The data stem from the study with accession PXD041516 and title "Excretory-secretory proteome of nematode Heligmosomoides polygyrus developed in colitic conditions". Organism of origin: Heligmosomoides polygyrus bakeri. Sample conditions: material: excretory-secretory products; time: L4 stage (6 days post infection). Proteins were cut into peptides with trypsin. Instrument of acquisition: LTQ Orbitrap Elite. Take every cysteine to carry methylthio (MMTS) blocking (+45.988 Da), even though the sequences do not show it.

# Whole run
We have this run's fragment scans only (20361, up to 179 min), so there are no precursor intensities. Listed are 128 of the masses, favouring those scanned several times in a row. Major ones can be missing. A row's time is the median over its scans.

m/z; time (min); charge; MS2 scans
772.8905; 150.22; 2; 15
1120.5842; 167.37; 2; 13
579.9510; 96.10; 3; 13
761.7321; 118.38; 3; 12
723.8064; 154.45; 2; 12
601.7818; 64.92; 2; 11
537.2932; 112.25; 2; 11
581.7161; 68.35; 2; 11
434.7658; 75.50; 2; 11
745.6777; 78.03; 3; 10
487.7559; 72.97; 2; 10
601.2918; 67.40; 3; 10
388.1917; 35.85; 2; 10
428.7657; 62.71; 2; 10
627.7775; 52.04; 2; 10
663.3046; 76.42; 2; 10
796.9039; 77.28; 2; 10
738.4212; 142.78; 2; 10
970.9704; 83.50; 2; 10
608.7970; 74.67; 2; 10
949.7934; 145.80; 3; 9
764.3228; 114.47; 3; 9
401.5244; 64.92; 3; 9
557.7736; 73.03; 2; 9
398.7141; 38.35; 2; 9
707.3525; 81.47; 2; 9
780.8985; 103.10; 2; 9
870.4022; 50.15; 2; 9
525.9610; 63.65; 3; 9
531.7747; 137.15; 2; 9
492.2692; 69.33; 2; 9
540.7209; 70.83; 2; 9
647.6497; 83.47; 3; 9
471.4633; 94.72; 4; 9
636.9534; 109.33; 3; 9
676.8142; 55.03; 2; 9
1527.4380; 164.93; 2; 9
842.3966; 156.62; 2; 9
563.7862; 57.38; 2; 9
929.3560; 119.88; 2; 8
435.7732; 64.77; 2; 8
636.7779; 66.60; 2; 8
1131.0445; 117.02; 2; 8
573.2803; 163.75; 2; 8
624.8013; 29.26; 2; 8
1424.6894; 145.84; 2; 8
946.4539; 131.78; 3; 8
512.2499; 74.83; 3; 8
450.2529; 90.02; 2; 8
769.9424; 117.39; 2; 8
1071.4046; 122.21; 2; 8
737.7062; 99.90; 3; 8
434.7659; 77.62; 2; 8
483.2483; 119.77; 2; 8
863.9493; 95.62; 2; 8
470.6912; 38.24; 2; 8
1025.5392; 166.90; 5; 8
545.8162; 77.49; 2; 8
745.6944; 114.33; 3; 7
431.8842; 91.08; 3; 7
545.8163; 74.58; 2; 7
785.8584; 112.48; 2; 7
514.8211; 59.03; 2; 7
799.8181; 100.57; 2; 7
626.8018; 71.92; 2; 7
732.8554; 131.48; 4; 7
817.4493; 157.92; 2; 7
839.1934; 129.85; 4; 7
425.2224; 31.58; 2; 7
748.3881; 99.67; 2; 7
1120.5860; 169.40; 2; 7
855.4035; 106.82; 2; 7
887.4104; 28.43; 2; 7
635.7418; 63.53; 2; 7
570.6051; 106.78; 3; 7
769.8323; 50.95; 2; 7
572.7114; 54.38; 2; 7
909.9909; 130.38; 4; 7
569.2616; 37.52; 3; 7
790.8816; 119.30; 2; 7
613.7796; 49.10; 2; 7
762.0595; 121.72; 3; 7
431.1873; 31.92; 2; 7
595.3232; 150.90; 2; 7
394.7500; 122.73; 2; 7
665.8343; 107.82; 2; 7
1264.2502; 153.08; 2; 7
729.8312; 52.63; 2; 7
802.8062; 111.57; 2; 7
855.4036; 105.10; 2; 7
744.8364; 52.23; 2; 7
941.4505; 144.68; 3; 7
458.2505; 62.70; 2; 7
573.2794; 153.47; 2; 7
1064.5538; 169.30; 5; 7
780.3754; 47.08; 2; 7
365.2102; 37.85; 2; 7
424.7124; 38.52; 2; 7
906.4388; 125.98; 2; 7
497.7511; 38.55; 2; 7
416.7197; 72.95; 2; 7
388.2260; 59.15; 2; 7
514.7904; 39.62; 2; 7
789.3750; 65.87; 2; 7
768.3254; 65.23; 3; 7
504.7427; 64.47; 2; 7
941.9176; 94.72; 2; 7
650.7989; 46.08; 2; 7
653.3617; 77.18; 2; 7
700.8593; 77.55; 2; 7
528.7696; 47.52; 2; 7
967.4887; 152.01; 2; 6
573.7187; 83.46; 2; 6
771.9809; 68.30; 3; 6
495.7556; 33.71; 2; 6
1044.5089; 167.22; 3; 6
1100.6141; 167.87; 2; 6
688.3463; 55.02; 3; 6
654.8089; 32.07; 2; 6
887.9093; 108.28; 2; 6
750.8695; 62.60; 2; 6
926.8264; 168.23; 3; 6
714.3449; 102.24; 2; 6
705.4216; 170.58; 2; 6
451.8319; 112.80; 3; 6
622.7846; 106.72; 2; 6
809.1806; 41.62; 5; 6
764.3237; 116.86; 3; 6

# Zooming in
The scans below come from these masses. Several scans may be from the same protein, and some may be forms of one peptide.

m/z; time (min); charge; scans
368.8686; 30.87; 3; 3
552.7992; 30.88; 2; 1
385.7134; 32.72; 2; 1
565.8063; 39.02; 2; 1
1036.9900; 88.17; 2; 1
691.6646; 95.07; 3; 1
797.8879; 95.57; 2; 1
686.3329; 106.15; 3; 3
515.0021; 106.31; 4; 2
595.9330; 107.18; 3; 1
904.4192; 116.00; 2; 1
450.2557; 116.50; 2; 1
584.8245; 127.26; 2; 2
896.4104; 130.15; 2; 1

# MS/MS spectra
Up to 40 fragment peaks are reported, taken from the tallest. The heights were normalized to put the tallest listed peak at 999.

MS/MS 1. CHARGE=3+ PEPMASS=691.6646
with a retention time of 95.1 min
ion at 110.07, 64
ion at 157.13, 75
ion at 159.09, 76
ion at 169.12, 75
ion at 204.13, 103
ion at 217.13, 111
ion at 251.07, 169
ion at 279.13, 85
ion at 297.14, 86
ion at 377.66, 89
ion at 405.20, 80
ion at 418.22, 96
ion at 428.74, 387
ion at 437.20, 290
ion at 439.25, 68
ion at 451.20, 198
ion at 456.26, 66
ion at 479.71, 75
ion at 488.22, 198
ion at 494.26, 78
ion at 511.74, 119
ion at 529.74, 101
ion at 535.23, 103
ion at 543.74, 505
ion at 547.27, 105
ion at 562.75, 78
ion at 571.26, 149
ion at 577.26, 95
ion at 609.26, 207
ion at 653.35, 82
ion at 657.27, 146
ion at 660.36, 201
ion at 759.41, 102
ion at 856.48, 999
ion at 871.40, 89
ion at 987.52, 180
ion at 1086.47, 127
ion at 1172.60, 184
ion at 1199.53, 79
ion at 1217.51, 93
Candidates:
1. HKDEM[+15.9949]PFGQMPVLEVDGK (prob. 0.99)
Source protein: GST N-terminal domain-containing protein (HPBE_LOCUS19798, A0A183GCB3)
Explained peaks:
ion at 110.07, 64 "immonium H"
ion at 157.13, 75 "unassigned"
ion at 159.09, 76 "unassigned"
ion at 169.12, 75 "unassigned"
ion at 204.13, 103 "y2"
ion at 217.13, 111 "unassigned"
ion at 251.07, 169 "unassigned"
ion at 279.13, 85 "unassigned"
ion at 297.14, 86 "unassigned"
ion at 377.66, 89 "b6 2+"
ion at 405.20, 80 "unassigned"
ion at 418.22, 96 "unassigned"
ion at 428.74, 387 "y8 2+"
ion at 437.20, 290 "unassigned"
ion at 439.25, 68 "internal-PVLE"
ion at 451.20, 198 "b7 2+"
ion at 456.26, 66 "unassigned"
ion at 479.71, 75 "b8 2+"
ion at 488.22, 198 "unassigned"
ion at 494.26, 78 "y9 2+"
ion at 511.74, 119 "unassigned"
ion at 529.74, 101 "unassigned"
ion at 535.23, 103 "b9-NH3 2+"
ion at 543.74, 505 "b9 2+"
ion at 547.27, 105 "y5"
ion at 562.75, 78 "unassigned"
ion at 571.26, 149 "unassigned"
ion at 577.26, 95 "unassigned"
ion at 609.26, 207 "b10 2+"
ion at 653.35, 82 "internal-PVLEVD"
ion at 657.27, 146 "b5"
ion at 660.36, 201 "y6"
ion at 759.41, 102 "unassigned"
ion at 856.48, 999 "y8"
ion at 871.40, 89 "unassigned"
ion at 987.52, 180 "y9"
ion at 1086.47, 127 "b9"
ion at 1172.60, 184 "y11"
ion at 1199.53, 79 "unassigned"
ion at 1217.51, 93 "b10"

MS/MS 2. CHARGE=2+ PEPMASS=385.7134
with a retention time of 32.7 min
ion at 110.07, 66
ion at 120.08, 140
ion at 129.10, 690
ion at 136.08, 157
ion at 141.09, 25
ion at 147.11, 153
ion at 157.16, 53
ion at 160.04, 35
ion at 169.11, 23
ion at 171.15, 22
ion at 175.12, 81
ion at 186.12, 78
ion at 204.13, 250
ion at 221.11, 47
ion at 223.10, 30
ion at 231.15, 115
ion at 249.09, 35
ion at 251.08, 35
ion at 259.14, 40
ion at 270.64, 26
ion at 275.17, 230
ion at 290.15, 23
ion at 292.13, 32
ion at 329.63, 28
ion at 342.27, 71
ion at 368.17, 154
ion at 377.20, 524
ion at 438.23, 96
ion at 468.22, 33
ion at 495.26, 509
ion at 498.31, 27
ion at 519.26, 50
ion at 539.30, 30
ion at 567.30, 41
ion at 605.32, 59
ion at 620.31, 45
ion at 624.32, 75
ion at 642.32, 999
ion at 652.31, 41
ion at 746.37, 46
Candidates:
1. KFGYAGK (prob. 0.99)
Source protein: GST N-terminal domain-containing protein (HPBE_LOCUS19798, A0A183GCB3)
Explained peaks:
ion at 110.07, 66 "unassigned"
ion at 120.08, 140 "immonium F"
ion at 129.10, 690 "y1-H2O"
ion at 136.08, 157 "immonium Y"
ion at 141.09, 25 "unassigned"
ion at 147.11, 153 "y1"
ion at 157.16, 53 "unassigned"
ion at 160.04, 35 "unassigned"
ion at 169.11, 23 "unassigned"
ion at 171.15, 22 "unassigned"
ion at 175.12, 81 "unassigned"
ion at 186.12, 78 "y2-H2O"
ion at 204.13, 250 "y2"
ion at 221.11, 47 "unassigned"
ion at 223.10, 30 "unassigned"
ion at 231.15, 115 "unassigned"
ion at 249.09, 35 "unassigned"
ion at 251.08, 35 "unassigned"
ion at 259.14, 40 "unassigned"
ion at 270.64, 26 "unassigned"
ion at 275.17, 230 "y3"
ion at 290.15, 23 "unassigned"
ion at 292.13, 32 "internal-GYA"
ion at 329.63, 28 "unassigned"
ion at 342.27, 71 "unassigned"
ion at 368.17, 154 "unassigned"
ion at 377.20, 524 "prec-NH3 2+"
ion at 438.23, 96 "y4"
ion at 468.22, 33 "unassigned"
ion at 495.26, 509 "y5"
ion at 498.31, 27 "unassigned"
ion at 519.26, 50 "unassigned"
ion at 539.30, 30 "a5"
ion at 567.30, 41 "b5"
ion at 605.32, 59 "unassigned"
ion at 620.31, 45 "unassigned"
ion at 624.32, 75 "b6"
ion at 642.32, 999 "y6"
ion at 652.31, 41 "unassigned"
ion at 746.37, 46 "unassigned"

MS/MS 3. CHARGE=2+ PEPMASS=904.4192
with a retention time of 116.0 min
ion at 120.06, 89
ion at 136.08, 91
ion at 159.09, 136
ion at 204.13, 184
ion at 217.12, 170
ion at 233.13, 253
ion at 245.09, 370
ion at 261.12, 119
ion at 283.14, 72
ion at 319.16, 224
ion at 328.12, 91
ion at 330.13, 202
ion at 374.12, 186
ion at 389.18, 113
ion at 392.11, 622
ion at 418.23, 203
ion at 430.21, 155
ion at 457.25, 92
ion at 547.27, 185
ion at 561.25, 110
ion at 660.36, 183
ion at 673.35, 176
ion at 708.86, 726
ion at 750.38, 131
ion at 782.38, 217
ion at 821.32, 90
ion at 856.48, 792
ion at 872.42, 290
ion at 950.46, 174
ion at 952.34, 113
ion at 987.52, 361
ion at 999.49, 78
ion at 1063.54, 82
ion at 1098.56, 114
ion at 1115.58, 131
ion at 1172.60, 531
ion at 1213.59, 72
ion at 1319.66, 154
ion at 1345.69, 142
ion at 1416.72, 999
Compared with scan 1, this peptide measures about 265.15 Da lighter. Recurring here: that scan's y5, y6, y8, y9 and y11. Shifted by that mass: scan 1's b5 to 392.11 (b3 here), b9 to 821.32 (b7 here).
Candidates:
1. DEM[+15.9949]PFGQMPVLEVDGK (prob. 0.99)
Source protein: GST N-terminal domain-containing protein (HPBE_LOCUS19798, A0A183GCB3)
Explained peaks:
ion at 120.06, 89 "unassigned"
ion at 136.08, 91 "unassigned"
ion at 159.09, 136 "unassigned"
ion at 204.13, 184 "unassigned"
ion at 217.12, 170 "unassigned"
ion at 233.13, 253 "unassigned"
ion at 245.09, 370 "unassigned"
ion at 261.12, 119 "unassigned"
ion at 283.14, 72 "unassigned"
ion at 319.16, 224 "y3"
ion at 328.12, 91 "unassigned"
ion at 330.13, 202 "unassigned"
ion at 374.12, 186 "unassigned"
ion at 389.18, 113 "unassigned"
ion at 392.11, 622 "b3"
ion at 418.23, 203 "y4"
ion at 430.21, 155 "internal-PFGQ"
ion at 457.25, 92 "unassigned"
ion at 547.27, 185 "y5"
ion at 561.25, 110 "internal-PFGQM"
ion at 660.36, 183 "y6"
ion at 673.35, 176 "unassigned"
ion at 708.86, 726 "y13 2+"
ion at 750.38, 131 "y14-CH4SO 2+"
ion at 782.38, 217 "y14 2+"
ion at 821.32, 90 "b7"
ion at 856.48, 792 "y8"
ion at 872.42, 290 "prec-CH4SO 2+"
ion at 950.46, 174 "unassigned"
ion at 952.34, 113 "unassigned"
ion at 987.52, 361 "y9"
ion at 999.49, 78 "unassigned"
ion at 1063.54, 82 "unassigned"
ion at 1098.56, 114 "y10-NH3"
ion at 1115.58, 131 "y10"
ion at 1172.60, 531 "y11"
ion at 1213.59, 72 "unassigned"
ion at 1319.66, 154 "y12"
ion at 1345.69, 142 "unassigned"
ion at 1416.72, 999 "y13"

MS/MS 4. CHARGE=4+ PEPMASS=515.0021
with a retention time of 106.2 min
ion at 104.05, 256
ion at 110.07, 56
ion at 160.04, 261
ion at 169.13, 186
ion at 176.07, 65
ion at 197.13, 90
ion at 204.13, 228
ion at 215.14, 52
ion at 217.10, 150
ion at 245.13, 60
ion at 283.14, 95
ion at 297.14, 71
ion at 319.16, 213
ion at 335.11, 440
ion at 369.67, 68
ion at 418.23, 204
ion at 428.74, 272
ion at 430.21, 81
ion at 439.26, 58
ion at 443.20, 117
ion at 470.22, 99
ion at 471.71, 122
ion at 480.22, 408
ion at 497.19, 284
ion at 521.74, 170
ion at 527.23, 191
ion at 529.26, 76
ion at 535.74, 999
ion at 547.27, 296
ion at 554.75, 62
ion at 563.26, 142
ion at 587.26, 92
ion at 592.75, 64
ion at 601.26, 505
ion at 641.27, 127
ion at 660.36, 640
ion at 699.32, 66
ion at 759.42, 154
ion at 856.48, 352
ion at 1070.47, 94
Compared with scan 1, the neutral mass is about 15.99 Da lighter. Recurring here: scan 1's y2, y5, y6 and y8. Moved by the same mass, divided by the ion's charge: scan 1's b5 to 641.27, b6 2+ to 369.67, b7 2+ to 443.20, b8 2+ to 471.71, b9 to 1070.47.
Candidates:
1. HKDEMPFGQMPVLEVDGK (prob. 0.99)
Source protein: GST N-terminal domain-containing protein (HPBE_LOCUS19798, A0A183GCB3)
Explained peaks:
ion at 104.05, 256 "immonium M"
ion at 110.07, 56 "immonium H"
ion at 160.04, 261 "unassigned"
ion at 169.13, 186 "unassigned"
ion at 176.07, 65 "unassigned"
ion at 197.13, 90 "internal-PV"
ion at 204.13, 228 "y2"
ion at 215.14, 52 "unassigned"
ion at 217.10, 150 "unassigned"
ion at 245.13, 60 "internal-PF"
ion at 283.14, 95 "unassigned"
ion at 297.14, 71 "unassigned"
ion at 319.16, 213 "unassigned"
ion at 335.11, 440 "unassigned"
ion at 369.67, 68 "b6 2+"
ion at 418.23, 204 "y4"
ion at 428.74, 272 "unassigned"
ion at 430.21, 81 "internal-PFGQ"
ion at 439.26, 58 "internal-PVLE"
ion at 443.20, 117 "b7 2+"
ion at 470.22, 99 "unassigned"
ion at 471.71, 122 "b8 2+"
ion at 480.22, 408 "unassigned"
ion at 497.19, 284 "unassigned"
ion at 521.74, 170 "unassigned"
ion at 527.23, 191 "b9-NH3 2+"
ion at 529.26, 76 "y5-H2O"
ion at 535.74, 999 "b9 2+"
ion at 547.27, 296 "y5"
ion at 554.75, 62 "unassigned"
ion at 563.26, 142 "unassigned"
ion at 587.26, 92 "unassigned"
ion at 592.75, 64 "b10-NH3 2+"
ion at 601.26, 505 "b10 2+"
ion at 641.27, 127 "b5"
ion at 660.36, 640 "y6"
ion at 699.32, 66 "b12 2+"
ion at 759.42, 154 "y7"
ion at 856.48, 352 "y8"
ion at 1070.47, 94 "b9"

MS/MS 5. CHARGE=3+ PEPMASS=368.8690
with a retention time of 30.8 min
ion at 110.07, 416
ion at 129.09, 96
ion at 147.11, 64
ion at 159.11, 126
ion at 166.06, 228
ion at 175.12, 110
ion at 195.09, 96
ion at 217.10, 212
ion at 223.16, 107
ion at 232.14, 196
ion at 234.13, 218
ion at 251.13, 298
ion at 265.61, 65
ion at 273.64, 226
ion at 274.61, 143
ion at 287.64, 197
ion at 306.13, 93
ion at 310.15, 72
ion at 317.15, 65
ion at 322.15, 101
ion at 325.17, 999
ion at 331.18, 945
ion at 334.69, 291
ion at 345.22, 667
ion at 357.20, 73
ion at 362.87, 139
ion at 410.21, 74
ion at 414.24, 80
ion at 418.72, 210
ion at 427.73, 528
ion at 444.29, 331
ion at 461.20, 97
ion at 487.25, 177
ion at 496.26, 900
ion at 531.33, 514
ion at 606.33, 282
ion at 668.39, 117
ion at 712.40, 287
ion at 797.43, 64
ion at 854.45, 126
Candidates:
1. IHGEHSVIGR (prob. 0.99)
Source protein: Superoxide dismutase [Cu-Zn] (HPBE_LOCUS362, A0A183F2J9)
Explained peaks:
ion at 110.07, 416 "immonium H"
ion at 129.09, 96 "unassigned"
ion at 147.11, 64 "unassigned"
ion at 159.11, 126 "unassigned"
ion at 166.06, 228 "unassigned"
ion at 175.12, 110 "y1"
ion at 195.09, 96 "internal-HG"
ion at 217.10, 212 "unassigned"
ion at 223.16, 107 "a2"
ion at 232.14, 196 "y2"
ion at 234.13, 218 "unassigned"
ion at 251.13, 298 "unassigned"
ion at 265.61, 65 "unassigned"
ion at 273.64, 226 "unassigned"
ion at 274.61, 143 "unassigned"
ion at 287.64, 197 "b5 2+"
ion at 306.13, 93 "unassigned"
ion at 310.15, 72 "unassigned"
ion at 317.15, 65 "unassigned"
ion at 322.15, 101 "b6-H2O 2+"
ion at 325.17, 999 "unassigned"
ion at 331.18, 945 "y9 3+"
ion at 334.69, 291 "y6 2+"
ion at 345.22, 667 "y3"
ion at 357.20, 73 "unassigned"
ion at 362.87, 139 "prec-H2O 3+"
ion at 410.21, 74 "unassigned"
ion at 414.24, 80 "unassigned"
ion at 418.72, 210 "y8-H2O 2+"
ion at 427.73, 528 "y8 2+"
ion at 444.29, 331 "y4"
ion at 461.20, 97 "unassigned"
ion at 487.25, 177 "y9-H2O 2+"
ion at 496.26, 900 "y9 2+"
ion at 531.33, 514 "y5"
ion at 606.33, 282 "unassigned"
ion at 668.39, 117 "y6"
ion at 712.40, 287 "unassigned"
ion at 797.43, 64 "y7"
ion at 854.45, 126 "y8"

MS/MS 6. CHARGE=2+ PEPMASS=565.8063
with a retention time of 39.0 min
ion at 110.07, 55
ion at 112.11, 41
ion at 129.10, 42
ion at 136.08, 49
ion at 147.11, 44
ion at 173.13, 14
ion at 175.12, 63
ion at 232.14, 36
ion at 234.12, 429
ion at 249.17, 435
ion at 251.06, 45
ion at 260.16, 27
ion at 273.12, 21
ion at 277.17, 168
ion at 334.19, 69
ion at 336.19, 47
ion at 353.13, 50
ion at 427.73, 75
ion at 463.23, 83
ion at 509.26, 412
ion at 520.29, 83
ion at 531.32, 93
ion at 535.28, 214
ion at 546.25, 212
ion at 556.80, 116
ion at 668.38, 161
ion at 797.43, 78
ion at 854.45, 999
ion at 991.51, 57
Relative to scan 5, this peptide measures about 26.01 Da heavier. Recurring here: scan 5's y1, y2, y5, y6, y7, y8 and y8 2+.
Candidates:
1. [+26.0157]-IHGEHSVIGR (prob. 0.85)
Source protein: Superoxide dismutase [Cu-Zn] (HPBE_LOCUS362, A0A183F2J9)
Explained peaks:
ion at 110.07, 55 "immonium H"
ion at 112.11, 41 "unassigned"
ion at 129.10, 42 "unassigned"
ion at 136.08, 49 "unassigned"
ion at 147.11, 44 "unassigned"
ion at 173.13, 14 "unassigned"
ion at 175.12, 63 "y1"
ion at 232.14, 36 "y2"
ion at 234.12, 429 "unassigned"
ion at 249.17, 435 "a2"
ion at 251.06, 45 "unassigned"
ion at 260.16, 27 "unassigned"
ion at 273.12, 21 "unassigned"
ion at 277.17, 168 "b2"
ion at 334.19, 69 "b3"
ion at 336.19, 47 "unassigned"
ion at 353.13, 50 "unassigned"
ion at 427.73, 75 "y8 2+"
ion at 463.23, 83 "b4"
ion at 509.26, 412 "unassigned"
ion at 520.29, 83 "unassigned"
ion at 531.32, 93 "y5"
ion at 535.28, 214 "unassigned"
ion at 546.25, 212 "unassigned"
ion at 556.80, 116 "prec-H2O 2+"
ion at 668.38, 161 "y6"
ion at 797.43, 78 "y7"
ion at 854.45, 999 "y8"
ion at 991.51, 57 "y9"

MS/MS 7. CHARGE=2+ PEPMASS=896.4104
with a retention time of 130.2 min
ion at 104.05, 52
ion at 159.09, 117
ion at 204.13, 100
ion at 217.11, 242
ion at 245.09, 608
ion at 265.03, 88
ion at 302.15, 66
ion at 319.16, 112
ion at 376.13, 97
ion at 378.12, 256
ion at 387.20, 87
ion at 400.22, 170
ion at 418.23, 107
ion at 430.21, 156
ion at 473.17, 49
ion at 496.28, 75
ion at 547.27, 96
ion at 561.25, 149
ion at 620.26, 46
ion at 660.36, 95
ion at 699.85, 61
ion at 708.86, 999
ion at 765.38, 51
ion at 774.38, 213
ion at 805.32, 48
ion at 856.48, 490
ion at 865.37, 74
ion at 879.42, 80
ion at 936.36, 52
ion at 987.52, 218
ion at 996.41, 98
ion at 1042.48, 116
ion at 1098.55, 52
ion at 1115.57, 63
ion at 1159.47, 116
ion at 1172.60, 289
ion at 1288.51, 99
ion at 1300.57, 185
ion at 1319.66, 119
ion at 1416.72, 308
Compared with scan 3, the neutral mass is about 16.02 Da lighter. Shared peaks include scan 3's y6, y8, y9, y10, y11, y12, y13 and y13 2+. Moved by the same mass, divided by the ion's charge: that scan's y14 2+ to 774.38.
Candidates:
1. DEMPFGQMPVLEVDGK (prob. 0.90)
Source protein: GST N-terminal domain-containing protein (HPBE_LOCUS19798, A0A183GCB3)
Explained peaks:
ion at 104.05, 52 "immonium M"
ion at 159.09, 117 "unassigned"
ion at 204.13, 100 "y2"
ion at 217.11, 242 "unassigned"
ion at 245.09, 608 "unassigned"
ion at 265.03, 88 "unassigned"
ion at 302.15, 66 "internal-PFG"
ion at 319.16, 112 "y3"
ion at 376.13, 97 "unassigned"
ion at 378.12, 256 "unassigned"
ion at 387.20, 87 "unassigned"
ion at 400.22, 170 "y4-H2O"
ion at 418.23, 107 "y4"
ion at 430.21, 156 "internal-PFGQ"
ion at 473.17, 49 "b4"
ion at 496.28, 75 "unassigned"
ion at 547.27, 96 "y5"
ion at 561.25, 149 "internal-PFGQM"
ion at 620.26, 46 "unassigned"
ion at 660.36, 95 "y6"
ion at 699.85, 61 "y13-H2O 2+"
ion at 708.86, 999 "y13 2+"
ion at 765.38, 51 "y14-H2O 2+"
ion at 774.38, 213 "y14 2+"
ion at 805.32, 48 "b7"
ion at 856.48, 490 "y8"
ion at 865.37, 74 "unassigned"
ion at 879.42, 80 "unassigned"
ion at 936.36, 52 "b8"
ion at 987.52, 218 "y9"
ion at 996.41, 98 "unassigned"
ion at 1042.48, 116 "unassigned"
ion at 1098.55, 52 "y10-NH3"
ion at 1115.57, 63 "y10"
ion at 1159.47, 116 "unassigned"
ion at 1172.60, 289 "y11"
ion at 1288.51, 99 "unassigned"
ion at 1300.57, 185 "unassigned"
ion at 1319.66, 119 "y12"
ion at 1416.72, 308 "y13"

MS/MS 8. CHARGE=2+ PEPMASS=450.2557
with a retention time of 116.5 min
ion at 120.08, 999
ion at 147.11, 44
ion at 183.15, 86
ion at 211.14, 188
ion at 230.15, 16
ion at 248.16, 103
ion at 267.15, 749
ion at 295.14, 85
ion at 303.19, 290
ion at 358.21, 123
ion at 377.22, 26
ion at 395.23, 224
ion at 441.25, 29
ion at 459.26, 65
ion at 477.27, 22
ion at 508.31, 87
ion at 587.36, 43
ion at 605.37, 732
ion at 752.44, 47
Candidates:
1. FFPLFTK (prob. 0.99)
Source protein: GST N-terminal domain-containing protein (HPBE_LOCUS19798, A0A183GCB3)
Explained peaks:
ion at 120.08, 999 "immonium F"
ion at 147.11, 44 "y1"
ion at 183.15, 86 "internal-PL-CO"
ion at 211.14, 188 "internal-PL"
ion at 230.15, 16 "y2-H2O"
ion at 248.16, 103 "y2"
ion at 267.15, 749 "a2"
ion at 295.14, 85 "b2"
ion at 303.19, 290 "y5 2+"
ion at 358.21, 123 "internal-FPL"
ion at 377.22, 26 "y3-H2O"
ion at 395.23, 224 "y3"
ion at 441.25, 29 "prec-H2O 2+"
ion at 459.26, 65 "internal-PLFT"
ion at 477.27, 22 "unassigned"
ion at 508.31, 87 "y4"
ion at 587.36, 43 "y5-H2O"
ion at 605.37, 732 "y5"
ion at 752.44, 47 "y6"

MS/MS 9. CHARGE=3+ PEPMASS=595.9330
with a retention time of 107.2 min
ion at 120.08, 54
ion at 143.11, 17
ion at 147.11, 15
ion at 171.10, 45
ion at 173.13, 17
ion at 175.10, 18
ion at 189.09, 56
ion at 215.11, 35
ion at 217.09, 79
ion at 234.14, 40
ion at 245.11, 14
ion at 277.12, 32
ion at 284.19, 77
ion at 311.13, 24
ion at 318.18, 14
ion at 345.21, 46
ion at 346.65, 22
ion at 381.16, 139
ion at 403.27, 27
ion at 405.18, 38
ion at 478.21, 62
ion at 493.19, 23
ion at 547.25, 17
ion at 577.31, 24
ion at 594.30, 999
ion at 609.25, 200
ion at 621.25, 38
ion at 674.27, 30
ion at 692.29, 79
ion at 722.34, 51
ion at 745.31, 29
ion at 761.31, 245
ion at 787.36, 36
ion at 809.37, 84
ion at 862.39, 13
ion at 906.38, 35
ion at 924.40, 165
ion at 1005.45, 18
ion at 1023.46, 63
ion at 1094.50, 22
Candidates:
1. SEFEQAAVDSIMDESK (prob. 0.99)
Source protein: GST N-terminal domain-containing protein (HPBE_LOCUS19798, A0A183GCB3)
Explained peaks:
ion at 120.08, 54 "immonium F"
ion at 143.11, 17 "unassigned"
ion at 147.11, 15 "unassigned"
ion at 171.10, 45 "unassigned"
ion at 173.13, 17 "unassigned"
ion at 175.10, 18 "unassigned"
ion at 189.09, 56 "a2"
ion at 215.11, 35 "unassigned"
ion at 217.09, 79 "unassigned"
ion at 234.14, 40 "y2"
ion at 245.11, 14 "unassigned"
ion at 277.12, 32 "unassigned"
ion at 284.19, 77 "unassigned"
ion at 311.13, 24 "unassigned"
ion at 318.18, 14 "unassigned"
ion at 345.21, 46 "unassigned"
ion at 346.65, 22 "unassigned"
ion at 381.16, 139 "unassigned"
ion at 403.27, 27 "unassigned"
ion at 405.18, 38 "internal-FEQ"
ion at 478.21, 62 "y4"
ion at 493.19, 23 "b4"
ion at 547.25, 17 "unassigned"
ion at 577.31, 24 "unassigned"
ion at 594.30, 999 "unassigned"
ion at 609.25, 200 "y5"
ion at 621.25, 38 "b5"
ion at 674.27, 30 "b6-H2O"
ion at 692.29, 79 "b6"
ion at 722.34, 51 "y6"
ion at 745.31, 29 "b7-H2O"
ion at 761.31, 245 "unassigned"
ion at 787.36, 36 "unassigned"
ion at 809.37, 84 "y7"
ion at 862.39, 13 "b8"
ion at 906.38, 35 "y8-H2O"
ion at 924.40, 165 "y8"
ion at 1005.45, 18 "y9-H2O"
ion at 1023.46, 63 "y9"
ion at 1094.50, 22 "y10"

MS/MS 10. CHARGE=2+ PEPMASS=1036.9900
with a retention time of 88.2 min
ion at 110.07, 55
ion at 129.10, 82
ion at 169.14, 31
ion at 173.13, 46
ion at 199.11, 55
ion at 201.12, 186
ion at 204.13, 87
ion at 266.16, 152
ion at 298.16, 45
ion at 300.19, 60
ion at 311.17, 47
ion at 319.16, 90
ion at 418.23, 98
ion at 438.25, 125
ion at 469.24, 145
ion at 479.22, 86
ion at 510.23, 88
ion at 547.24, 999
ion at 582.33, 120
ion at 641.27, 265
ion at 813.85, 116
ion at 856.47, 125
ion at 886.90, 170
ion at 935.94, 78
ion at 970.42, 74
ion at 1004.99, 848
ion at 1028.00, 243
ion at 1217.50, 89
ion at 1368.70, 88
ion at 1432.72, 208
Against scan 4, this peptide measures about 15.99 Da heavier. The peaks in common include scan 4's b5, y4 and y8.
Candidates:
1. HKDEMPFGQM[+15.9949]PVLEVDGK (prob. 0.90)
Source protein: GST N-terminal domain-containing protein (HPBE_LOCUS19798, A0A183GCB3)
Explained peaks:
ion at 110.07, 55 "immonium H"
ion at 129.10, 82 "unassigned"
ion at 169.14, 31 "unassigned"
ion at 173.13, 46 "unassigned"
ion at 199.11, 55 "unassigned"
ion at 201.12, 186 "unassigned"
ion at 204.13, 87 "unassigned"
ion at 266.16, 152 "b2"
ion at 298.16, 45 "unassigned"
ion at 300.19, 60 "unassigned"
ion at 311.17, 47 "unassigned"
ion at 319.16, 90 "y3"
ion at 418.23, 98 "y4"
ion at 438.25, 125 "unassigned"
ion at 469.24, 145 "unassigned"
ion at 479.22, 86 "unassigned"
ion at 510.23, 88 "b4"
ion at 547.24, 999 "unassigned"
ion at 582.33, 120 "unassigned"
ion at 641.27, 265 "b5"
ion at 813.85, 116 "unassigned"
ion at 856.47, 125 "y8"
ion at 886.90, 170 "unassigned"
ion at 935.94, 78 "unassigned"
ion at 970.42, 74 "unassigned"
ion at 1004.99, 848 "prec-CH4SO 2+"
ion at 1028.00, 243 "unassigned"
ion at 1217.50, 89 "b10"
ion at 1368.70, 88 "unassigned"
ion at 1432.72, 208 "y13"

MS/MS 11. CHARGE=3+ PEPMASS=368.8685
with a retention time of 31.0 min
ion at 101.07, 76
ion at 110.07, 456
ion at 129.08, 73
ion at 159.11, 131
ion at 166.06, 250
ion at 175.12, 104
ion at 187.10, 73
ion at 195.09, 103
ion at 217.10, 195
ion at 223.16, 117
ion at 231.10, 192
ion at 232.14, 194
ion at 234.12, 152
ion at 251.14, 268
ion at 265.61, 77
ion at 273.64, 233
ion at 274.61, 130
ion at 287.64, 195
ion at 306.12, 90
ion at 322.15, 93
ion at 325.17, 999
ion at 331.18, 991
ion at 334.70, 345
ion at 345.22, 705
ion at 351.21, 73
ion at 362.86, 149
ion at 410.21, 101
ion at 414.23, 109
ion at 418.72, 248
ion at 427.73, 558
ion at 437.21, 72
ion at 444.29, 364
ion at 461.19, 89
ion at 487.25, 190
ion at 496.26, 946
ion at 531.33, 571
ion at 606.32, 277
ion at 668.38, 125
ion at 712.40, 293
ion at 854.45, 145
The same precursor as scan 5 and at about the same time. Shared peaks include that scan's y4, y5, y6, y6 2+, y8, y8 2+, y9 2+ and y9 3+.
Candidates:
1. IHGEHSVIGR (prob. 0.99)
Source protein: Superoxide dismutase [Cu-Zn] (HPBE_LOCUS362, A0A183F2J9)
Explained peaks:
ion at 101.07, 76 "unassigned"
ion at 110.07, 456 "immonium H"
ion at 129.08, 73 "unassigned"
ion at 159.11, 131 "unassigned"
ion at 166.06, 250 "unassigned"
ion at 175.12, 104 "y1"
ion at 187.10, 73 "unassigned"
ion at 195.09, 103 "internal-HG"
ion at 217.10, 195 "unassigned"
ion at 223.16, 117 "a2"
ion at 231.10, 192 "unassigned"
ion at 232.14, 194 "y2"
ion at 234.12, 152 "unassigned"
ion at 251.14, 268 "unassigned"
ion at 265.61, 77 "unassigned"
ion at 273.64, 233 "unassigned"
ion at 274.61, 130 "unassigned"
ion at 287.64, 195 "b5 2+"
ion at 306.12, 90 "unassigned"
ion at 322.15, 93 "b6-H2O 2+"
ion at 325.17, 999 "unassigned"
ion at 331.18, 991 "y9 3+"
ion at 334.70, 345 "y6 2+"
ion at 345.22, 705 "y3"
ion at 351.21, 73 "unassigned"
ion at 362.86, 149 "prec-H2O 3+"
ion at 410.21, 101 "unassigned"
ion at 414.23, 109 "unassigned"
ion at 418.72, 248 "y8-H2O 2+"
ion at 427.73, 558 "y8 2+"
ion at 437.21, 72 "b4"
ion at 444.29, 364 "y4"
ion at 461.19, 89 "internal-HGEH"
ion at 487.25, 190 "y9-H2O 2+"
ion at 496.26, 946 "y9 2+"
ion at 531.33, 571 "y5"
ion at 606.32, 277 "unassigned"
ion at 668.38, 125 "y6"
ion at 712.40, 293 "unassigned"
ion at 854.45, 145 "y8"

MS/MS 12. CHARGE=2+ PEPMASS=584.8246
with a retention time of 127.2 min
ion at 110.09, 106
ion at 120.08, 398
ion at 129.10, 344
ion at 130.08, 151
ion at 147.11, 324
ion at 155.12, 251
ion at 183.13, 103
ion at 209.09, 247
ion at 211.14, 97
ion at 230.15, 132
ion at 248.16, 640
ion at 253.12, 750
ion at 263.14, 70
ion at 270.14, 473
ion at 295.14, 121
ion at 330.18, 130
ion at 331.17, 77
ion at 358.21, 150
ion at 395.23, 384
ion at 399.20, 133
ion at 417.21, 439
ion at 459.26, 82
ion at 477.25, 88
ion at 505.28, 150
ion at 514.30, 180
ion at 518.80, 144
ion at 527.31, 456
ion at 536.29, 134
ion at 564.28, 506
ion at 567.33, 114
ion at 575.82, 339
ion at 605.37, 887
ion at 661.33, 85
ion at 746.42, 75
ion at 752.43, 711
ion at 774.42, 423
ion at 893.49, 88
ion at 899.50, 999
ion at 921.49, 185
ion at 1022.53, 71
Against scan 8, this peptide measures about 269.14 Da heavier. The peaks in common include scan 8's y1, y2, y3, y5 and y6. Shifted by that mass: scan 8's b2 to 564.28 (b4 here).
Candidates:
1. [+26.0157]-DKFFPLFTK (prob. 0.85)
Source protein: GST N-terminal domain-containing protein (HPBE_LOCUS19798, A0A183GCB3)
Explained peaks:
ion at 110.09, 106 "unassigned"
ion at 120.08, 398 "immonium F"
ion at 129.10, 344 "y1-H2O"
ion at 130.08, 151 "y1-NH3"
ion at 147.11, 324 "y1"
ion at 155.12, 251 "unassigned"
ion at 183.13, 103 "unassigned"
ion at 209.09, 247 "unassigned"
ion at 211.14, 97 "internal-PL"
ion at 230.15, 132 "y2-H2O"
ion at 248.16, 640 "y2"
ion at 253.12, 750 "b2-NH3"
ion at 263.14, 70 "unassigned"
ion at 270.14, 473 "b2"
ion at 295.14, 121 "internal-FF"
ion at 330.18, 130 "unassigned"
ion at 331.17, 77 "unassigned"
ion at 358.21, 150 "internal-FPL"
ion at 395.23, 384 "y3"
ion at 399.20, 133 "b3-H2O"
ion at 417.21, 439 "b3"
ion at 459.26, 82 "internal-PLFT"
ion at 477.25, 88 "unassigned"
ion at 505.28, 150 "internal-FFPL"
ion at 514.30, 180 "y8 2+"
ion at 518.80, 144 "unassigned"
ion at 527.31, 456 "unassigned"
ion at 536.29, 134 "a4"
ion at 564.28, 506 "b4"
ion at 567.33, 114 "unassigned"
ion at 575.82, 339 "prec-H2O 2+"
ion at 605.37, 887 "y5"
ion at 661.33, 85 "b5"
ion at 746.42, 75 "a6"
ion at 752.43, 711 "y6"
ion at 774.42, 423 "b6"
ion at 893.49, 88 "a7"
ion at 899.50, 999 "y7"
ion at 921.49, 185 "b7"
ion at 1022.53, 71 "b8"

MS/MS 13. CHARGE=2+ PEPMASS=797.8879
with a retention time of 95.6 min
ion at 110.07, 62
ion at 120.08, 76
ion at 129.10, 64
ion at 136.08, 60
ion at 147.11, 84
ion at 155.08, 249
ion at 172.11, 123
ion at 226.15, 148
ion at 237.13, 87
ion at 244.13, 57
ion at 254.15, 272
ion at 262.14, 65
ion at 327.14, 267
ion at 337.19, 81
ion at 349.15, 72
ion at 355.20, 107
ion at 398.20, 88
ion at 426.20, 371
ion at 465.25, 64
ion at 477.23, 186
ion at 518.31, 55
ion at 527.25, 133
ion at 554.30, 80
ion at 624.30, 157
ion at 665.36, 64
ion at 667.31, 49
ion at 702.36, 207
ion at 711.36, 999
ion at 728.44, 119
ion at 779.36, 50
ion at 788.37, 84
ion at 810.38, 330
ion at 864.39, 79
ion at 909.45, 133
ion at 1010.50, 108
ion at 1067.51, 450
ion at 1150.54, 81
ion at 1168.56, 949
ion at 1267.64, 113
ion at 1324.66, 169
Candidates:
1. GDPGVTGTVWFSQDK as its M+1 isotope (prob. 0.90)
Source protein: Superoxide dismutase [Cu-Zn] (HPBE_LOCUS362, A0A183F2J9)
Explained peaks:
ion at 110.07, 62 "unassigned"
ion at 120.08, 76 "immonium F"
ion at 129.10, 64 "y1-H2O"
ion at 136.08, 60 "unassigned"
ion at 147.11, 84 "unassigned"
ion at 155.08, 249 "internal-PG"
ion at 172.11, 123 "unassigned"
ion at 226.15, 148 "unassigned"
ion at 237.13, 87 "unassigned"
ion at 244.13, 57 "unassigned"
ion at 254.15, 272 "internal-PGV"
ion at 262.14, 65 "y2"
ion at 327.14, 267 "unassigned"
ion at 337.19, 81 "unassigned"
ion at 349.15, 72 "unassigned"
ion at 355.20, 107 "internal-PGVT"
ion at 398.20, 88 "a5"
ion at 426.20, 371 "b5"
ion at 465.25, 64 "unassigned"
ion at 477.23, 186 "y4"
ion at 518.31, 55 "unassigned"
ion at 527.25, 133 "b6"
ion at 554.30, 80 "unassigned"
ion at 624.30, 157 "y5"
ion at 665.36, 64 "unassigned"
ion at 667.31, 49 "b8-H2O"
ion at 702.36, 207 "y13-H2O 2+"
ion at 711.36, 999 "y13 2+"
ion at 728.44, 119 "unassigned"
ion at 779.36, 50 "unassigned"
ion at 788.37, 84 "prec-H2O 2+"
ion at 810.38, 330 "y6"
ion at 864.39, 79 "unassigned"
ion at 909.45, 133 "y7"
ion at 1010.50, 108 "y8"
ion at 1067.51, 450 "y9"
ion at 1150.54, 81 "y10-H2O"
ion at 1168.56, 949 "y10"
ion at 1267.64, 113 "y11"
ion at 1324.66, 169 "y12"

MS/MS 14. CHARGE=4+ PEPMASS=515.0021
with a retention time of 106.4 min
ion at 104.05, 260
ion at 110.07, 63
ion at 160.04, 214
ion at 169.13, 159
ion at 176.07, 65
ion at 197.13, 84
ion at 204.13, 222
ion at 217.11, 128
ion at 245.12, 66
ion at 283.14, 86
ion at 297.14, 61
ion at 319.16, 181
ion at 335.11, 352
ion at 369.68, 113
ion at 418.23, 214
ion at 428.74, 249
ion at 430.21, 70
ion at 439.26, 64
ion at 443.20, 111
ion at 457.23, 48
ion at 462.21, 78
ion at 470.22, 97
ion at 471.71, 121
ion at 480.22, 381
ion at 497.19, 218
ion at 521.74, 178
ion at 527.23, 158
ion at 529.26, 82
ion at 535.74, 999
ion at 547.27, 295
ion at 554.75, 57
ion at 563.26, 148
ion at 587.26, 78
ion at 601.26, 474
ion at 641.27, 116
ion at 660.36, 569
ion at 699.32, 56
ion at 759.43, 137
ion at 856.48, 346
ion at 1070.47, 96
Same precursor as scan 4 and at about the same time. Recurring here: scan 4's b10 2+, b12 2+, y2, y4, y5, y6, y7 and y8.
Candidates:
1. HKDEMPFGQMPVLEVDGK (prob. 0.99)
Source protein: GST N-terminal domain-containing protein (HPBE_LOCUS19798, A0A183GCB3)
Explained peaks:
ion at 104.05, 260 "immonium M"
ion at 110.07, 63 "immonium H"
ion at 160.04, 214 "unassigned"
ion at 169.13, 159 "internal-PV-CO"
ion at 176.07, 65 "unassigned"
ion at 197.13, 84 "internal-PV"
ion at 204.13, 222 "y2"
ion at 217.11, 128 "unassigned"
ion at 245.12, 66 "unassigned"
ion at 283.14, 86 "unassigned"
ion at 297.14, 61 "unassigned"
ion at 319.16, 181 "unassigned"
ion at 335.11, 352 "unassigned"
ion at 369.68, 113 "unassigned"
ion at 418.23, 214 "y4"
ion at 428.74, 249 "unassigned"
ion at 430.21, 70 "internal-PFGQ"
ion at 439.26, 64 "internal-PVLE"
ion at 443.20, 111 "b7 2+"
ion at 457.23, 48 "unassigned"
ion at 462.21, 78 "unassigned"
ion at 470.22, 97 "unassigned"
ion at 471.71, 121 "b8 2+"
ion at 480.22, 381 "unassigned"
ion at 497.19, 218 "unassigned"
ion at 521.74, 178 "unassigned"
ion at 527.23, 158 "b9-NH3 2+"
ion at 529.26, 82 "y5-H2O"
ion at 535.74, 999 "b9 2+"
ion at 547.27, 295 "y5"
ion at 554.75, 57 "unassigned"
ion at 563.26, 148 "unassigned"
ion at 587.26, 78 "unassigned"
ion at 601.26, 474 "b10 2+"
ion at 641.27, 116 "b5"
ion at 660.36, 569 "y6"
ion at 699.32, 56 "b12 2+"
ion at 759.43, 137 "y7"
ion at 856.48, 346 "y8"
ion at 1070.47, 96 "b9"

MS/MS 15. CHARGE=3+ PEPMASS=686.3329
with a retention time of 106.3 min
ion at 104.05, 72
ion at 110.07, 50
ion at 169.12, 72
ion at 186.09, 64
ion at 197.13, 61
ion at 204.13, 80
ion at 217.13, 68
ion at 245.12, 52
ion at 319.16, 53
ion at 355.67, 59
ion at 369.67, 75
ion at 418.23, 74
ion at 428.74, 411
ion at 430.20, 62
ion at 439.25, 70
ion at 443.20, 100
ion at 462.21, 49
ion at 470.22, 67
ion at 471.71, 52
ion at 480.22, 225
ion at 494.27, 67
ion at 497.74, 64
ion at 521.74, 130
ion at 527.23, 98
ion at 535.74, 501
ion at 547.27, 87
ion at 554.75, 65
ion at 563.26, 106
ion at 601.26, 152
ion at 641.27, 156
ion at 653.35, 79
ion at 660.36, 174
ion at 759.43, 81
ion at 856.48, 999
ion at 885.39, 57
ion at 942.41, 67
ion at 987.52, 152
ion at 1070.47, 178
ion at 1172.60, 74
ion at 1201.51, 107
The same neutral mass as scan 4, at another charge and at about the same time. Recurring here: scan 4's b9 2+, b10 2+, y2, y4, y5, y6, y7 and y8.
Candidates:
1. HKDEMPFGQMPVLEVDGK (prob. 0.99)
Source protein: GST N-terminal domain-containing protein (HPBE_LOCUS19798, A0A183GCB3)
Explained peaks:
ion at 104.05, 72 "immonium M"
ion at 110.07, 50 "immonium H"
ion at 169.12, 72 "unassigned"
ion at 186.09, 64 "unassigned"
ion at 197.13, 61 "internal-PV"
ion at 204.13, 80 "y2"
ion at 217.13, 68 "unassigned"
ion at 245.12, 52 "unassigned"
ion at 319.16, 53 "y3"
ion at 355.67, 59 "unassigned"
ion at 369.67, 75 "b6 2+"
ion at 418.23, 74 "y4"
ion at 428.74, 411 "y8 2+"
ion at 430.20, 62 "unassigned"
ion at 439.25, 70 "internal-PVLE"
ion at 443.20, 100 "b7 2+"
ion at 462.21, 49 "unassigned"
ion at 470.22, 67 "unassigned"
ion at 471.71, 52 "b8 2+"
ion at 480.22, 225 "unassigned"
ion at 494.27, 67 "y9 2+"
ion at 497.74, 64 "unassigned"
ion at 521.74, 130 "unassigned"
ion at 527.23, 98 "b9-NH3 2+"
ion at 535.74, 501 "b9 2+"
ion at 547.27, 87 "y5"
ion at 554.75, 65 "unassigned"
ion at 563.26, 106 "unassigned"
ion at 601.26, 152 "b10 2+"
ion at 641.27, 156 "b5"
ion at 653.35, 79 "internal-PVLEVD"
ion at 660.36, 174 "y6"
ion at 759.43, 81 "y7"
ion at 856.48, 999 "y8"
ion at 885.39, 57 "b7"
ion at 942.41, 67 "b8"
ion at 987.52, 152 "y9"
ion at 1070.47, 178 "b9"
ion at 1172.60, 74 "y11"
ion at 1201.51, 107 "b10"

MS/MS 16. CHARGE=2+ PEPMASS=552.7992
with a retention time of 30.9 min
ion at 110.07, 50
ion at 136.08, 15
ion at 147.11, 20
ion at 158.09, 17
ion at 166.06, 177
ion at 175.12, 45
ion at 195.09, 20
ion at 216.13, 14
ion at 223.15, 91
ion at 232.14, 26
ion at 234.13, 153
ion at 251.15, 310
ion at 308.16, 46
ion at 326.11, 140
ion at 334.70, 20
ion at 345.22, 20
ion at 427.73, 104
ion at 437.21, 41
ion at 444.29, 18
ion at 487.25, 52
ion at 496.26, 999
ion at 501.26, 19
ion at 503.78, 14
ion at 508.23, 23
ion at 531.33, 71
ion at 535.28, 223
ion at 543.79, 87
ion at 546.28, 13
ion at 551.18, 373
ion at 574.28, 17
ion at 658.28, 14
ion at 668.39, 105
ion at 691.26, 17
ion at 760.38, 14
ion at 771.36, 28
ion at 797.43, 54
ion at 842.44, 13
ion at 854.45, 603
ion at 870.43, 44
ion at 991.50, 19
The same neutral mass as scan 11, at another charge and at about the same time. Shared peaks include that scan's y3, y4, y5, y6, y6 2+, y8, y8 2+ and y9 2+.
Candidates:
1. IHGEHSVIGR (prob. 0.99)
Source protein: Superoxide dismutase [Cu-Zn] (HPBE_LOCUS362, A0A183F2J9)
Explained peaks:
ion at 110.07, 50 "immonium H"
ion at 136.08, 15 "unassigned"
ion at 147.11, 20 "unassigned"
ion at 158.09, 17 "y1-NH3"
ion at 166.06, 177 "unassigned"
ion at 175.12, 45 "y1"
ion at 195.09, 20 "internal-HG"
ion at 216.13, 14 "unassigned"
ion at 223.15, 91 "a2"
ion at 232.14, 26 "y2"
ion at 234.13, 153 "unassigned"
ion at 251.15, 310 "b2"
ion at 308.16, 46 "unassigned"
ion at 326.11, 140 "unassigned"
ion at 334.70, 20 "y6 2+"
ion at 345.22, 20 "y3"
ion at 427.73, 104 "y8 2+"
ion at 437.21, 41 "b4"
ion at 444.29, 18 "y4"
ion at 487.25, 52 "y9-H2O 2+"
ion at 496.26, 999 "y9 2+"
ion at 501.26, 19 "unassigned"
ion at 503.78, 14 "unassigned"
ion at 508.23, 23 "unassigned"
ion at 531.33, 71 "y5"
ion at 535.28, 223 "unassigned"
ion at 543.79, 87 "prec-H2O 2+"
ion at 546.28, 13 "a5"
ion at 551.18, 373 "unassigned"
ion at 574.28, 17 "b5"
ion at 658.28, 14 "unassigned"
ion at 668.39, 105 "y6"
ion at 691.26, 17 "unassigned"
ion at 760.38, 14 "b7"
ion at 771.36, 28 "unassigned"
ion at 797.43, 54 "y7"
ion at 842.44, 13 "unassigned"
ion at 854.45, 603 "y8"
ion at 870.43, 44 "unassigned"
ion at 991.50, 19 "y9"

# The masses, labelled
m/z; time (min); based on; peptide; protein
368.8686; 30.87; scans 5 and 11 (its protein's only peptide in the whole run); IHGEHSVIGR; Superoxide dismutase [Cu-Zn] (A0A183F2J9) (rests on one peptide)
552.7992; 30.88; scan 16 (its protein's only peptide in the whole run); IHGEHSVIGR; Superoxide dismutase [Cu-Zn] (A0A183F2J9) (rests on one peptide)
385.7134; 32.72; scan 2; KFGYAGK; GST N-terminal domain-containing protein (A0A183GCB3)
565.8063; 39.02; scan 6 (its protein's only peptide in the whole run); [+26.0157]-IHGEHSVIGR; Superoxide dismutase [Cu-Zn] (A0A183F2J9) (rests on one peptide)
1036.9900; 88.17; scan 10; HKDEMPFGQM[+15.9949]PVLEVDGK; GST N-terminal domain-containing protein (A0A183GCB3)
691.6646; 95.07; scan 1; HKDEM[+15.9949]PFGQMPVLEVDGK; GST N-terminal domain-containing protein (A0A183GCB3)
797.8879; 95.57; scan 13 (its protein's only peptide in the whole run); GDPGVTGTVWFSQDK as its M+1 isotope; Superoxide dismutase [Cu-Zn] (A0A183F2J9) (rests on one peptide)
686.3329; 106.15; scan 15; HKDEMPFGQMPVLEVDGK; GST N-terminal domain-containing protein (A0A183GCB3)
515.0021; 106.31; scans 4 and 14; HKDEMPFGQMPVLEVDGK; GST N-terminal domain-containing protein (A0A183GCB3)
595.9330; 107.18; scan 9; SEFEQAAVDSIMDESK; GST N-terminal domain-containing protein (A0A183GCB3)
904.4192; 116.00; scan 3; DEM[+15.9949]PFGQMPVLEVDGK; GST N-terminal domain-containing protein (A0A183GCB3)
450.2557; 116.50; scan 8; FFPLFTK; GST N-terminal domain-containing protein (A0A183GCB3)
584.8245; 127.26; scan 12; [+26.0157]-DKFFPLFTK; GST N-terminal domain-containing protein (A0A183GCB3)
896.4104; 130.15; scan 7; DEMPFGQMPVLEVDGK; GST N-terminal domain-containing protein (A0A183GCB3)

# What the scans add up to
- Scans 1, 2, 3, 4, 7, 8, 9, 10, 12, 14 and 15: 6 peptides of GST N-terminal domain-containing protein (HPBE_LOCUS19798, A0A183GCB3). These scans cover residues 47-64, 79-101 and 135-143 of its 184 residues.
- Scans 5, 6, 11, 13 and 16: 2 peptides of Superoxide dismutase [Cu-Zn] (HPBE_LOCUS362, A0A183F2J9). These scans cover residues 11-25 and 107-116 of its 160 residues.